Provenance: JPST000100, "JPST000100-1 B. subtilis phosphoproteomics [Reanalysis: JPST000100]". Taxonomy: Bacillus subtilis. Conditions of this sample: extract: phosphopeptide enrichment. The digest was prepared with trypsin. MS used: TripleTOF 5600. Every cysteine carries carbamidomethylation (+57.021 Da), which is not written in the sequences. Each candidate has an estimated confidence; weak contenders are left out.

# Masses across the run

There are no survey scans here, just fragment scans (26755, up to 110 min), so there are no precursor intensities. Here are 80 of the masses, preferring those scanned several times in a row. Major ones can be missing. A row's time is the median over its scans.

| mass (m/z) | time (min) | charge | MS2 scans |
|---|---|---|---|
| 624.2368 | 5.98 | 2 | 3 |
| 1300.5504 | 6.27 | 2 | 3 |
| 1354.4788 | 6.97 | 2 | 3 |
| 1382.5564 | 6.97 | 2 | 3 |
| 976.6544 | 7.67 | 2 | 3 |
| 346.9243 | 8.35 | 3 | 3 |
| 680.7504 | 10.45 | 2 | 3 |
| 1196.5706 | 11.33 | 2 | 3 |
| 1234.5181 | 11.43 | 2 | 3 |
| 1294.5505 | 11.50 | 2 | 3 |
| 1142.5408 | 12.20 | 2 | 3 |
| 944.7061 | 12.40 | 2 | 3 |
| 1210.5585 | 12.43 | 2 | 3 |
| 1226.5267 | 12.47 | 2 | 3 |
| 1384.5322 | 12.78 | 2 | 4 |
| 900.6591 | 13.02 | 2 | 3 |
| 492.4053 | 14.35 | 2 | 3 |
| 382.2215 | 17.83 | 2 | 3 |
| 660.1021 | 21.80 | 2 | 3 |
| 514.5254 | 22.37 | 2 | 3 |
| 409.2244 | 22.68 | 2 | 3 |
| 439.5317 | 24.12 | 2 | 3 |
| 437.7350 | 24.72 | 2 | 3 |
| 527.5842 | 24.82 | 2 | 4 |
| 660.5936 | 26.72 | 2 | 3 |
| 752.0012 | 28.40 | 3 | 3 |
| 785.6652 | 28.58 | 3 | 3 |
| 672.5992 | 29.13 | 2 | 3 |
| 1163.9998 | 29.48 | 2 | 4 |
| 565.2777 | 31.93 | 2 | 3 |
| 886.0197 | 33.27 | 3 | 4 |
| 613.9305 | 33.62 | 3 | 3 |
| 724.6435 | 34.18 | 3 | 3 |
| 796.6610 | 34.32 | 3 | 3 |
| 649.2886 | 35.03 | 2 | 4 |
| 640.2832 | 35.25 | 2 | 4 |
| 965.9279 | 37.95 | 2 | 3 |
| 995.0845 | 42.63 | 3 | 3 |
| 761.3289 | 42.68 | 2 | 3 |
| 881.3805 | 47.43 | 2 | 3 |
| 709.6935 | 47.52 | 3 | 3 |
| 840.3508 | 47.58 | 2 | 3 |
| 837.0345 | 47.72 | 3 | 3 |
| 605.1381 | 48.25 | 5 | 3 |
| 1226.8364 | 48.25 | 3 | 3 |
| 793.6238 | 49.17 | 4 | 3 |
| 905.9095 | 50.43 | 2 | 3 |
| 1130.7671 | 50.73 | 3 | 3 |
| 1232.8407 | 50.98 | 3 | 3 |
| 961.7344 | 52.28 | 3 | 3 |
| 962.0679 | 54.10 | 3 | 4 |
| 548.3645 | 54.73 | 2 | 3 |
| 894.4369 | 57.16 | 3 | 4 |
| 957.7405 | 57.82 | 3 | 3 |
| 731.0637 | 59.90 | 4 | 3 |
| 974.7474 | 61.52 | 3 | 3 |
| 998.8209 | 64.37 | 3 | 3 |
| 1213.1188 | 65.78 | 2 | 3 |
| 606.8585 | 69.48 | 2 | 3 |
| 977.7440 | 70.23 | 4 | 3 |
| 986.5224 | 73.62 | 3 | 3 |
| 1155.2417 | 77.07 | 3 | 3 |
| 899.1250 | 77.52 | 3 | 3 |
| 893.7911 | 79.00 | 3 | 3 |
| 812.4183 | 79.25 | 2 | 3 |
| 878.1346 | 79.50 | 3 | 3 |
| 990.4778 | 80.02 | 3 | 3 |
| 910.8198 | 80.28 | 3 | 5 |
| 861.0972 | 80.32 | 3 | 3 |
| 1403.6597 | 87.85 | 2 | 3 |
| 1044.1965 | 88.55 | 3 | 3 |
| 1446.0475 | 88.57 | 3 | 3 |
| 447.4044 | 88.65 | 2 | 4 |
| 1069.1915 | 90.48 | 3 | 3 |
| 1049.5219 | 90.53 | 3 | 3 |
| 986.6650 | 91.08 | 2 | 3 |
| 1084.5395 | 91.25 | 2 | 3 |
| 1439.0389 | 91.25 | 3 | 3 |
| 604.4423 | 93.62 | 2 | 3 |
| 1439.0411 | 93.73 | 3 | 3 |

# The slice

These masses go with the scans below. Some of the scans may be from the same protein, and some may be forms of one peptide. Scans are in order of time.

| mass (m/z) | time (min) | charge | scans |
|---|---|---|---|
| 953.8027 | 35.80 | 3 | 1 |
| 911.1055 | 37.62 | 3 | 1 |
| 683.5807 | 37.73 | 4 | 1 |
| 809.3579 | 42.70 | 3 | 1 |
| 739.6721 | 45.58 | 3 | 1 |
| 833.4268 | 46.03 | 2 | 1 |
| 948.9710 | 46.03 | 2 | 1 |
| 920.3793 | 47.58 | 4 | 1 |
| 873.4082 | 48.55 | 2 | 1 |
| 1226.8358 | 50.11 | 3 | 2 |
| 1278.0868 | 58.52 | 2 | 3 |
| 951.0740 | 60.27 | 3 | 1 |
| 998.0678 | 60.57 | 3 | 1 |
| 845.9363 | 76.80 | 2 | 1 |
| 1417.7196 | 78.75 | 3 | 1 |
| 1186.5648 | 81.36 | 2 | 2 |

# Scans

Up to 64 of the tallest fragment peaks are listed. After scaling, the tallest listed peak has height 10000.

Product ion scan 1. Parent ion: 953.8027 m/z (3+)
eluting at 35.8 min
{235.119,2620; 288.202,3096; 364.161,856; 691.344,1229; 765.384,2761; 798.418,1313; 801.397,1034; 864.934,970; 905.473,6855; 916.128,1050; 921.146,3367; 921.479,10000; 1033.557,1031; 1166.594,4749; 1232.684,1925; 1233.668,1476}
Top candidate: KLNVYRGS(ph)EHPHEAQKPEVYELR - 60%
Protein: Large ribosomal subunit protein uL13 (rplM, P70974), if the peptide is right
Matched peaks: 235.12 HP internal; 288.20 y2; 364.16 EHP internal; 765.38 b13-H3PO4++; 798.42 y13++; 864.93 b15-H3PO4++; 905.47 y7; 921.15 prec-H3PO4+++; 921.48 prec-H3PO4+++ isotope; 1033.56 y8; 1166.59 b10-H3PO4; 1232.68 y10

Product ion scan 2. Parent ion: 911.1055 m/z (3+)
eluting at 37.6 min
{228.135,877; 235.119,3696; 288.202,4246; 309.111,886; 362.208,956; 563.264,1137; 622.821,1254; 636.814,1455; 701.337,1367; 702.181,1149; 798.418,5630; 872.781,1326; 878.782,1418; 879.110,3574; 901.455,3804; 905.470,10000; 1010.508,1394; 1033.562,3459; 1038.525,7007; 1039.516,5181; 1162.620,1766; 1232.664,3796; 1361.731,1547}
Top candidate: LNVYRGS(ph)EHPHEAQKPEVYELR - 90%
Protein: Large ribosomal subunit protein uL13 (rplM, P70974)
Matched peaks: 228.14 b2; 235.12 HP internal; 288.20 y2; 636.81 b11-H3PO4++; 701.34 b12-H3PO4++; 798.42 y13++; 901.46 b8-H3PO4; 905.47 y7; 1033.56 y8; 1038.53 b9-H3PO4; 1232.66 y10; 1361.73 y11

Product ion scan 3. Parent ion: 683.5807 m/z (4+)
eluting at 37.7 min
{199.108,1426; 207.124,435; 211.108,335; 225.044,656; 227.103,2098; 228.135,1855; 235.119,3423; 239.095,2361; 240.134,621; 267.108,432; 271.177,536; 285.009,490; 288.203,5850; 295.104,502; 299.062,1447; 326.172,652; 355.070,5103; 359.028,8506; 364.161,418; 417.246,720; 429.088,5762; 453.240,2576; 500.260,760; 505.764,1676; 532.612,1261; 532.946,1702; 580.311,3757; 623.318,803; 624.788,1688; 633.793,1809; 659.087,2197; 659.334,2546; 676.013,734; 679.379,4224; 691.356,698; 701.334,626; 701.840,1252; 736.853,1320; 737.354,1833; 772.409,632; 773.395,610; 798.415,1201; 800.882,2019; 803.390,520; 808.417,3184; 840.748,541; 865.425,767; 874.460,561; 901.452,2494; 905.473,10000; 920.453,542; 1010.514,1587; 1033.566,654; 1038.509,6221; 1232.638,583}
The same neutral mass as scan 2, in a different charge state and at about the same time. Recurring here: that scan's b2, y2, y7, y8 and y13++.
Top candidate: LNVYRGS(ph)EHPHEAQKPEVYELR - 99%
Protein: Large ribosomal subunit protein uL13 (rplM, P70974)
Matched peaks: 199.11 PE-CO internal; 207.12 HP-CO internal; 211.11 b2-NH3; 227.10 PE internal; 228.14 b2; 235.12 HP internal; 267.11 EH internal; 271.18 y2-NH3; 288.20 y2; 326.17 PEV internal; 364.16 EHP internal; 417.25 y3; 453.24 y7++; 500.26 y12+++; 532.61 y13+++; 532.95 y13+++ isotope; 580.31 y4; 659.09 prec-H3PO4++++; 659.33 prec-H3PO4++++ isotope; 679.38 y5; 691.36 PHEAQK internal; 701.33 b12-H3PO4++; 736.85 b13-H3PO4++; 737.35 b13-H3PO4++ isotope; 772.41 b7-H3PO4; 798.42 y13++; 800.88 b14-H3PO4++; 808.42 y6; 901.45 b8-H3PO4; 905.47 y7; 1033.57 y8; 1038.51 b9-H3PO4

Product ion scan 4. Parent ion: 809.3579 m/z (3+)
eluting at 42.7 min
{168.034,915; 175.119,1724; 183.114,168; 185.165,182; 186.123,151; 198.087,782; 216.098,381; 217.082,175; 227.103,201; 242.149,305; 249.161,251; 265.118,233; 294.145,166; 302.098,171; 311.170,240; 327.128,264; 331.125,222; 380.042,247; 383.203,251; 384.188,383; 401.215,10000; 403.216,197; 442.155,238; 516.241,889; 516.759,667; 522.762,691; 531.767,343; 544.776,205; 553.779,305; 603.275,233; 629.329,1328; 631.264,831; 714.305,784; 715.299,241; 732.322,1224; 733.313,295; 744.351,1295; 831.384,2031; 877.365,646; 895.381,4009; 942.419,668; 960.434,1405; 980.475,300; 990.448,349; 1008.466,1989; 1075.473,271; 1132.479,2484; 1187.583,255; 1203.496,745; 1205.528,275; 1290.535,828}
Top candidate: KGDSQDTYLQSAGDESDLDPER - 99%
Protein: Uncharacterized protein YlaL (ylaL, O07636)
Matched peaks: 175.12 y1; 186.12 b2; 198.09 SQ-H2O internal; 216.10 SQ internal; 217.08 DT internal; 227.10 PE internal; 242.15 LQ internal; 265.12 TY internal; 302.10 GDE internal; 331.13 DSQ internal; 383.20 y3-H2O; 384.19 y3-NH3; 401.22 y3; 516.24 b5; 603.28 b11-H2O++; 629.33 y5; 631.26 b6; 714.31 b7-H2O; 715.30 b7-NH3; 732.32 b7; 744.35 y6; 831.38 y7; 877.37 b8-H2O; 895.38 b8; 942.42 y8-H2O; 960.43 y8; 980.48 a9; 990.45 b9-H2O; 1008.47 b9; 1075.47 y9; 1132.48 y10; 1203.50 y11; 1205.53 b11-H2O; 1290.54 y12

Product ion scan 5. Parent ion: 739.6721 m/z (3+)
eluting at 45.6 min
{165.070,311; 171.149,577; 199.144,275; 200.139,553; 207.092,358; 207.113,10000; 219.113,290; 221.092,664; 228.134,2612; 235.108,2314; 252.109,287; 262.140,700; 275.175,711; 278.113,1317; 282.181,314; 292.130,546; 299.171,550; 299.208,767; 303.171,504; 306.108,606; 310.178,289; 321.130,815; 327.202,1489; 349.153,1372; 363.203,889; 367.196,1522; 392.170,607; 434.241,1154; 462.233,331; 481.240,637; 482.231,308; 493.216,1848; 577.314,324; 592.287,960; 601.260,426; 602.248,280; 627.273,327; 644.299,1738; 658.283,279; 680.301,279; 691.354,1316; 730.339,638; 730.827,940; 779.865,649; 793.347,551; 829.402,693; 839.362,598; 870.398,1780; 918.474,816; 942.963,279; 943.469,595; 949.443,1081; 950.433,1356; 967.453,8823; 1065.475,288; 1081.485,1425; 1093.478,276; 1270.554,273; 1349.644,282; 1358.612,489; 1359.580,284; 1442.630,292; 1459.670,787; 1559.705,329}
Top candidate: AYGGIVVTAS(ph)HNPPEYNGYK - 70%; AYGGIVVT(ph)ASHNPPEYNGYK - 25%
The doubt is over which residue is modified.
Protein: Phosphoglucomutase (pgcA, P18159)
Matched peaks, assuming the first: 171.15 VV-CO internal; 199.14 VV internal; 207.11 a2; 221.09 YG internal; 228.13 GGI internal; 235.11 b2; 252.11 HN internal; 278.11 YN internal; 292.13 b3; 310.18 y2; 327.20 GGIV internal; 349.15 b4; 367.20 y3; 434.24 a5; 462.23 b5; 481.24 y4; 601.26 y10-NH3++; 627.27 y5-NH3; 644.30 y5; 658.28 PPEYNG internal; 730.34 y13-H3PO4++; 779.87 y14-H3PO4++; 829.40 y15-H3PO4++; 870.40 y7; 942.96 y18-H3PO4++; 943.47 y18-H3PO4++ isotope; 949.44 y8-H2O; 950.43 y8-NH3; 967.45 y8; 1081.49 y9; 1358.61 y12-H3PO4; 1459.67 y13-H3PO4

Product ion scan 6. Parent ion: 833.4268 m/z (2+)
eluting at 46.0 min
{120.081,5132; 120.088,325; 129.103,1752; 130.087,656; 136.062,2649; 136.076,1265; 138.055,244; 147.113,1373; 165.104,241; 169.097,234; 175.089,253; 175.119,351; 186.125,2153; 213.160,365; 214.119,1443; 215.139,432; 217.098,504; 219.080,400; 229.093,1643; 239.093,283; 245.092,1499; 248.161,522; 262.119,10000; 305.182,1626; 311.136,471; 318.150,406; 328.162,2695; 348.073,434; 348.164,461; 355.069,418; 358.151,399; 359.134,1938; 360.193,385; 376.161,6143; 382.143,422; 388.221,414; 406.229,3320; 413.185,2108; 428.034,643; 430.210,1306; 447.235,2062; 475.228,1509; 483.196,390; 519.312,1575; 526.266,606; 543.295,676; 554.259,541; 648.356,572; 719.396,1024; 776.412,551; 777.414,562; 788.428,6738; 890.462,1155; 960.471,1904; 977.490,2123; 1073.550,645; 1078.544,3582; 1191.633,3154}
Top candidate: FNNVLTSNGAEITGTK - 99%
Protein: Small ribosomal subunit protein bS6 (rpsF, P21468)
Matched peaks: 120.08 immonium F; 129.10 y1-H2O; 130.09 y1-NH3; 147.11 y1; 186.13 NV-CO internal; 213.16 VL internal; 214.12 NV internal; 215.14 LT internal; 229.09 NN internal; 245.09 b2-NH3; 248.16 y2; 262.12 b2; 305.18 y3; 328.16 NNV internal; 348.16 a3; 358.15 b3-H2O; 359.13 b3-NH3; 376.16 b3; 388.22 y4-H2O; 406.23 y4; 447.24 a4; 475.23 b4; 519.31 y5; 648.36 y6; 719.40 y7; 776.41 y8; 890.46 y9; 960.47 y10-NH3; 977.49 y10; 1078.54 y11; 1191.63 y12

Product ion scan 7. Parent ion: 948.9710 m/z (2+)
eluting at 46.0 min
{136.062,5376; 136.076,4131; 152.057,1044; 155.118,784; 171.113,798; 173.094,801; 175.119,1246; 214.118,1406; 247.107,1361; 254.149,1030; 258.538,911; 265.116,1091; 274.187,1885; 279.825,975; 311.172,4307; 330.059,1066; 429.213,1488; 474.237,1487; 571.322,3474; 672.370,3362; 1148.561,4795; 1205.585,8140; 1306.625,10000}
Top candidate: GVYTAVTGPSYETPAEVR - 90%
Protein: Purine nucleoside phosphorylase 1 (punA, P46354)
Matched peaks: 136.08 immonium Y; 171.11 AV internal; 173.09 TA internal; 175.12 y1; 274.19 y2; 474.24 b5-H2O; 571.32 y5; 672.37 y6; 1148.56 y10; 1205.59 y11; 1306.63 y12

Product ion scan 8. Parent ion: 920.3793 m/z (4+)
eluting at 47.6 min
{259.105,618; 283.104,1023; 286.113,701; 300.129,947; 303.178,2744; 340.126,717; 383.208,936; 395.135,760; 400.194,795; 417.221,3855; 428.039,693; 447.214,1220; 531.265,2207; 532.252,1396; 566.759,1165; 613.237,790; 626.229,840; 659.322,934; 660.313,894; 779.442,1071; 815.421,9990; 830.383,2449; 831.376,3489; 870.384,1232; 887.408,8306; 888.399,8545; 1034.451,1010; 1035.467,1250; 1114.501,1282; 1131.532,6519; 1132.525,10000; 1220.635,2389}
Top candidate: NGGGSGSGGYNEGNSGGGQYFGGGQNDNPFGGN(deam)QNNQR - 15%; NGGGSGSGGYNEGNSGGGQYFGGGQNDNPFGGNQNNQR via the M+1 peak - 10%; NGGGSGSGGYNEGN(deam)SGGGQYFGGGQNDNPFGGNQNNQR - 5%; NGGGSGSGGYN(deam)EGNSGGGQYFGGGQNDNPFGGNQNNQR - 5%
Protein: Single-stranded DNA-binding protein A (ssbA, P37455), if the peptide is right
Matched peaks, assuming the first: 259.11 GNS internal; 286.11 b4; 300.13 GQN internal; 303.18 y2; 400.19 y3-NH3; 417.22 y3; 531.27 y4; 566.76 y10++; 613.24 b9-H2O; 659.32 y5; 831.38 y7; 888.40 y8; 1034.45 y19-NH3++; 1035.47 y9; 1132.53 y10

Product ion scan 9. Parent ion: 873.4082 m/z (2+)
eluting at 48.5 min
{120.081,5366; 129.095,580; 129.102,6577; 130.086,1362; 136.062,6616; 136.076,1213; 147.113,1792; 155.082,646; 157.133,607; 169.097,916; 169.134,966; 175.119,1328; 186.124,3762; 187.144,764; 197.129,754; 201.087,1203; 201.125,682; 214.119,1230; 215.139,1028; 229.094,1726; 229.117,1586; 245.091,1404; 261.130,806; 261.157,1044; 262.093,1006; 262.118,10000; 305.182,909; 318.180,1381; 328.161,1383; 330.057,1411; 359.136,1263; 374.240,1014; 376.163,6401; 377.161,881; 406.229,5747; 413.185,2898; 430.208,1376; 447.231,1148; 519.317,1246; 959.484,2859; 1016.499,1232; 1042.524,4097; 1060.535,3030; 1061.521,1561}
Compared with scan 6, this peptide measures about 79.96 Da heavier. Shared peaks include scan 6's b2, b3, y1, y3, y4 and y5.
Top candidate: FNNVLTS(ph)NGAEITGTK - 90%; FNNVLT(ph)SNGAEITGTK - 5%
The doubt is over which residue is modified.
Protein: Small ribosomal subunit protein bS6 (rpsF, P21468)
Matched peaks, assuming the first: 120.08 immonium F; 129.10 y1-H2O; 130.09 y1-NH3; 147.11 y1; 186.12 NV-CO internal; 187.14 LT-CO internal; 197.13 LT-H2O internal; 201.09 AE internal; 214.12 NV internal; 215.14 LT internal; 229.09 NN internal; 245.09 b2-NH3; 262.12 b2; 305.18 y3; 328.16 NNV internal; 359.14 b3-NH3; 376.16 b3; 406.23 y4; 519.32 y5; 959.48 y10-H3PO4; 1060.54 y11-H3PO4

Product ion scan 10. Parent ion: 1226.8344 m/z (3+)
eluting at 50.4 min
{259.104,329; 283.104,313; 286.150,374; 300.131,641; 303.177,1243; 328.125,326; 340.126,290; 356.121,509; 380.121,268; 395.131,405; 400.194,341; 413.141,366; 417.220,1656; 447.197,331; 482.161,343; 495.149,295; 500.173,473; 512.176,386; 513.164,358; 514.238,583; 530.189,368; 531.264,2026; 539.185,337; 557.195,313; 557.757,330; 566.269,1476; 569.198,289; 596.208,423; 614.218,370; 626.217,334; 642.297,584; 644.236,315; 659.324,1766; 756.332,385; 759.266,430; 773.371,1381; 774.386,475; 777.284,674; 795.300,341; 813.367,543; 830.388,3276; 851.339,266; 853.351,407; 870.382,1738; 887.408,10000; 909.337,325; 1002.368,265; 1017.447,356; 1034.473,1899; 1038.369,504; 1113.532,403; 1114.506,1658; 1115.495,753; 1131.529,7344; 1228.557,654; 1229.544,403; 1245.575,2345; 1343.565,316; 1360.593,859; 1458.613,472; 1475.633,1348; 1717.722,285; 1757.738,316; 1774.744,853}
Top candidate: N(deam)GGGSGSGGYNEGNSGGGQYFGGGQNDNPFGGNQNNQR - 80%; NGGGSGSGGYNEGNSGGGQYFGGGQN(deam)DNPFGGNQNNQR - 10%
The doubt is over which residue is modified.
Protein: Single-stranded DNA-binding protein A (ssbA, P37455)
Matched peaks, assuming the first: 259.10 GNS internal; 286.15 y2-NH3; 300.13 GQN internal; 303.18 y2; 356.12 b5-H2O; 400.19 y3-NH3; 413.14 b6-H2O; 417.22 y3; 500.17 b7-H2O; 514.24 y4-NH3; 531.26 y4; 557.20 b8-H2O; 557.76 y10-NH3++; 566.27 y10++; 614.22 b9-H2O; 642.30 y5-NH3; 659.32 y5; 756.33 y6-NH3; 773.37 y6; 777.28 b10-H2O; 795.30 b10; 813.37 y7-NH3; 830.39 y7; 870.38 y8-NH3; 887.41 y8; 909.34 b11; 1017.45 y9-NH3; 1034.47 y9; 1038.37 b12; 1114.51 y10-NH3; 1131.53 y10; 1228.56 y11-NH3; 1245.58 y11; 1343.57 y12-NH3; 1360.59 y12

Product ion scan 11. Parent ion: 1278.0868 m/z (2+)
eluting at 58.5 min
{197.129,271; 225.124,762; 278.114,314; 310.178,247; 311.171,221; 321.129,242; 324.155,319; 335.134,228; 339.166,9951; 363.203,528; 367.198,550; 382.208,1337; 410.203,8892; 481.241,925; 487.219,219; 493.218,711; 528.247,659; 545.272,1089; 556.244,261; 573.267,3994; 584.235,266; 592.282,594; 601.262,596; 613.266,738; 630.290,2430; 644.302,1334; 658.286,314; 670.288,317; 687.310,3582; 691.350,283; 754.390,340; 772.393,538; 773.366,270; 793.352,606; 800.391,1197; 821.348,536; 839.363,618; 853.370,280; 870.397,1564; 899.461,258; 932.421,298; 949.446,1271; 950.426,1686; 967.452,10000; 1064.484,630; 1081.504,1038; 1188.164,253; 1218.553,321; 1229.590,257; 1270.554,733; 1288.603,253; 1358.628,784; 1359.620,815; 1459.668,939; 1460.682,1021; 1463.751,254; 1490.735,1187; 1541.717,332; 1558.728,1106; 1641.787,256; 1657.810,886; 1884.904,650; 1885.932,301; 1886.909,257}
Top candidate: (pyro)-QLNAYGGIVVTAS(ph)HNPPEYNGYK - 85%; (pyro)-QLNAYGGIVVT(ph)ASHNPPEYNGYK - 15%
The doubt is over which residue is modified.
Protein: Phosphoglucomutase (pgcA, P18159)
Matched peaks, assuming the first: 197.13 a2; 225.12 b2; 278.11 YN internal; 310.18 y2; 311.17 a3; 324.16 PPE internal; 335.13 YNG internal; 339.17 b3; 367.20 y3; 382.21 a4; 410.20 b4; 481.24 y4; 487.22 PPEY internal; 545.27 a5; 556.24 b5-NH3; 573.27 b5; 601.26 PPEYN internal; 613.27 b6-NH3; 630.29 b6; 644.30 y5; 658.29 PPEYNG internal; 670.29 b7-NH3; 687.31 b7; 800.39 b8; 853.37 y7-NH3; 870.40 y7; 899.46 b9; 949.45 y8-H2O; 950.43 y8-NH3; 967.45 y8; 1081.50 y9; 1218.55 y10; 1459.67 y13-H3PO4; 1460.68 y13-H3PO4 isotope; 1490.74 b15-H3PO4; 1558.73 y14-H3PO4; 1657.81 y15-H3PO4

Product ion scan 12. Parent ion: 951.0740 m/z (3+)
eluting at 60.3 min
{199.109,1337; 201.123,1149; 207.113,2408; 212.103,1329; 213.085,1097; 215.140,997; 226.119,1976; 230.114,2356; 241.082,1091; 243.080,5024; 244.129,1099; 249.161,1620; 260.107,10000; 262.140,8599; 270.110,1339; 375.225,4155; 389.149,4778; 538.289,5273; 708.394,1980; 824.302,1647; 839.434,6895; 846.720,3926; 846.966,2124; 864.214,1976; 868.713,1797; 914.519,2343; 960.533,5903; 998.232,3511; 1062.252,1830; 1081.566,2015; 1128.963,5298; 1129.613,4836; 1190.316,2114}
Top candidate: MQEASNGKDTM(ox)T(ph)GHWEIMGLYIDK - 35%; MQEASNGKDT(ph)M(ox)TGHWEIMGLYIDK - 30%; MQEAS(ph)NGKDTM(ox)TGHWEIMGLYIDK - 25%
The doubt is over which residue is modified.
Protein: Phosphopentomutase (drm, P46353)
Matched peaks, assuming the first: 243.08 b2-NH3; 244.13 y2-H2O; 260.11 b2; 262.14 y2; 375.23 y3; 389.15 b3; 538.29 y4; 708.39 y6; 839.43 y7; 1081.57 y9

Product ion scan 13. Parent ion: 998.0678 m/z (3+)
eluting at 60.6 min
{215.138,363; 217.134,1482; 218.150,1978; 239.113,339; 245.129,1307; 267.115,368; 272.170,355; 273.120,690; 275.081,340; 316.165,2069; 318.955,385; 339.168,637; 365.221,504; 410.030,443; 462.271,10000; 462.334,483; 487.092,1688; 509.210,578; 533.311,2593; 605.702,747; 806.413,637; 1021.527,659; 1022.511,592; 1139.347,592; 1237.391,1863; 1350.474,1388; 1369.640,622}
Top candidate: no confident match

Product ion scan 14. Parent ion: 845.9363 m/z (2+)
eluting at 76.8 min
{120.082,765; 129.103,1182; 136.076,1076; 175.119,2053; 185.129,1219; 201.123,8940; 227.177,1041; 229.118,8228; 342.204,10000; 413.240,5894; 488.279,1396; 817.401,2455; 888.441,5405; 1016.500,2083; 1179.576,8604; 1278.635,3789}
Top candidate: DILAVYQAAEEAIER - 99%
Protein: Acetoin:2,6-dichlorophenolindophenol oxidoreductase subunit alpha (acoA, O31404)
Matched peaks: 136.08 immonium Y; 175.12 y1; 185.13 LA internal; 201.12 a2; 227.18 IL internal; 229.12 b2; 342.20 b3; 413.24 b4; 488.28 y4; 817.40 y7; 888.44 y8; 1016.50 y9; 1179.58 y10; 1278.64 y11

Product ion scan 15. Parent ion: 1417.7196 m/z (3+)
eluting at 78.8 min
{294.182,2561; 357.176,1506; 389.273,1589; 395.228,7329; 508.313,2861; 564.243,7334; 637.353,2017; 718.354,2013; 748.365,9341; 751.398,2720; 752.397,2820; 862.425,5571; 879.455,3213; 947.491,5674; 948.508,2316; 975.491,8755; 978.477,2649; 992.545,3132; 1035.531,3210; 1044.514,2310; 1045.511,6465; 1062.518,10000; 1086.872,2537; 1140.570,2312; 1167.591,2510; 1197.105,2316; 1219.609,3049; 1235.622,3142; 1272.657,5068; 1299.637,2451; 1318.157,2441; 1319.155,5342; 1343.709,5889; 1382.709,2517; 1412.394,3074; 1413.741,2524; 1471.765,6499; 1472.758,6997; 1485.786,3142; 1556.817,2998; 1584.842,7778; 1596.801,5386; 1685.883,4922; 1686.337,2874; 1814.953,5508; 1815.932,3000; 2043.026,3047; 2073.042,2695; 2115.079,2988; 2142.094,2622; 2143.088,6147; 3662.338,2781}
Top candidate: DRYEAIGGISPLAKITEEQAHNLEQHLNEIQDEITFK via the M+1 peak - 45%; DRYEAIGGISPLAKITEEQAHN(deam)LEQHLNEIQDEITFK - 30%; DRYEAIGGISPLAKITEEQAHNLEQHLN(deam)EIQDEITFK - 10%
The 1 Da shift has two readings: isotope or deamidation.
Protein: a variant or close relative of Coproporphyrin III ferrochelatase (cpfC, P32396)
Matched peaks, assuming the first: 294.18 y2; 357.18 NLE internal; 395.23 y3; 508.31 y4; 564.24 b4; 637.35 y5; 748.37 b6; 752.40 y6; 862.43 y7-H2O; 947.49 a9; 975.49 b9; 1044.51 b10-H2O; 1045.51 b10-NH3; 1062.52 b10; 1140.57 b21++; 1272.66 b12; 1343.71 b13; 1382.71 b25++; 1471.77 b14; 1472.76 b14 isotope; 1596.80 y13-H2O; 1685.88 b30++; 1686.34 y29-NH3++; 1814.95 b17; 2143.09 b20

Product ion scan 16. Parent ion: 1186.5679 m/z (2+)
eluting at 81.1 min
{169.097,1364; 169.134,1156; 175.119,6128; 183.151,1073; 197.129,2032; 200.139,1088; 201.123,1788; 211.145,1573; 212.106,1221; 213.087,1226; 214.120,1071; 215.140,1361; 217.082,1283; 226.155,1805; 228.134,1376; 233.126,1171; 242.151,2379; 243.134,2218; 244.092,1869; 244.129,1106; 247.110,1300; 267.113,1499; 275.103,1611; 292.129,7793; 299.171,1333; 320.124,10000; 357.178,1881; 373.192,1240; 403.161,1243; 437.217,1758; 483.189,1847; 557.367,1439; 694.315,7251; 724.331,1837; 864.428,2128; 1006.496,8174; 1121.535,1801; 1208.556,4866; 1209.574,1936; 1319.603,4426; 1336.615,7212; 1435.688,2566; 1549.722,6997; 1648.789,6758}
Top candidate: DGFYQIVNVQSDAAAVQEFDR - 99%
Protein: Small ribosomal subunit protein bS6 (rpsF, P21468)
Matched peaks: 175.12 y1; 200.14 VQ-CO internal; 214.12 VN internal; 228.13 VQ internal; 242.15 QI internal; 292.13 a3; 299.17 AVQ internal; 320.12 b3; 357.18 VQE internal; 437.22 y3; 483.19 b4; 694.32 y5; 724.33 b6; 864.43 y7; 1006.50 y9; 1121.54 y10; 1208.56 y11; 1336.62 y12; 1435.69 y13; 1549.72 y14; 1648.79 y15

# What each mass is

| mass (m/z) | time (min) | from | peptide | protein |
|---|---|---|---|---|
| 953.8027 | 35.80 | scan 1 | KLNVYRGS(ph)EHPHEAQKPEVYELR (uncertain) | rplM, if the peptide is right |
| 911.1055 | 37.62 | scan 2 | LNVYRGS(ph)EHPHEAQKPEVYELR | rplM |
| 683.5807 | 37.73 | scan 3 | LNVYRGS(ph)EHPHEAQKPEVYELR | rplM |
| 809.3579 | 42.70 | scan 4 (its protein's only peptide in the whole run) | KGDSQDTYLQSAGDESDLDPER | ylaL (rests on one peptide) |
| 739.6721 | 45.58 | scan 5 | AYGGIVVTAS(ph)HNPPEYNGYK (site uncertain) | pgcA |
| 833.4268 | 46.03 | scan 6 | FNNVLTSNGAEITGTK | rpsF |
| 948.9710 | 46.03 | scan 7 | GVYTAVTGPSYETPAEVR | punA |
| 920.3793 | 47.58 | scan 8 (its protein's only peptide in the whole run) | NGGGSGSGGYNEGNSGGGQYFGGGQNDNPFGGN(deam)QNNQR (only a guess) | ssbA, if the peptide is right (rests on one peptide) |
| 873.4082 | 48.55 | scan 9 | FNNVLTS(ph)NGAEITGTK (site uncertain) | rpsF |
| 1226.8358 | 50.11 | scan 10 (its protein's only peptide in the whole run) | N(deam)GGGSGSGGYNEGNSGGGQYFGGGQNDNPFGGNQNNQR (site uncertain) | ssbA (rests on one peptide) |
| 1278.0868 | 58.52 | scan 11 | (pyro)-QLNAYGGIVVTAS(ph)HNPPEYNGYK (site uncertain) | pgcA |
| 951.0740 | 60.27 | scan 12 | MQEASNGKDTM(ox)T(ph)GHWEIMGLYIDK (site uncertain) | drm |
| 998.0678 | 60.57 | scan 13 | unassigned | - |
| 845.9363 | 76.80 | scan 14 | DILAVYQAAEEAIER | acoA |
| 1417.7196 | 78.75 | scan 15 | DRYEAIGGISPLAKITEEQAHNLEQHLNEIQDEITFK via the M+1 peak (uncertain) | a variant or close relative of cpfC |
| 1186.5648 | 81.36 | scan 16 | DGFYQIVNVQSDAAAVQEFDR | rpsF |

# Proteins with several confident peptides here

- Scans 5 and 11: 2 peptides of Phosphoglucomutase (pgcA, P18159). These scans cover residues 134-156 of its 581 residues.
- Scans 6, 9 and 16: 2 peptides of Small ribosomal subunit protein bS6 (rpsF, P21468). These scans cover residues 26-41 and 57-77 of its 95 residues.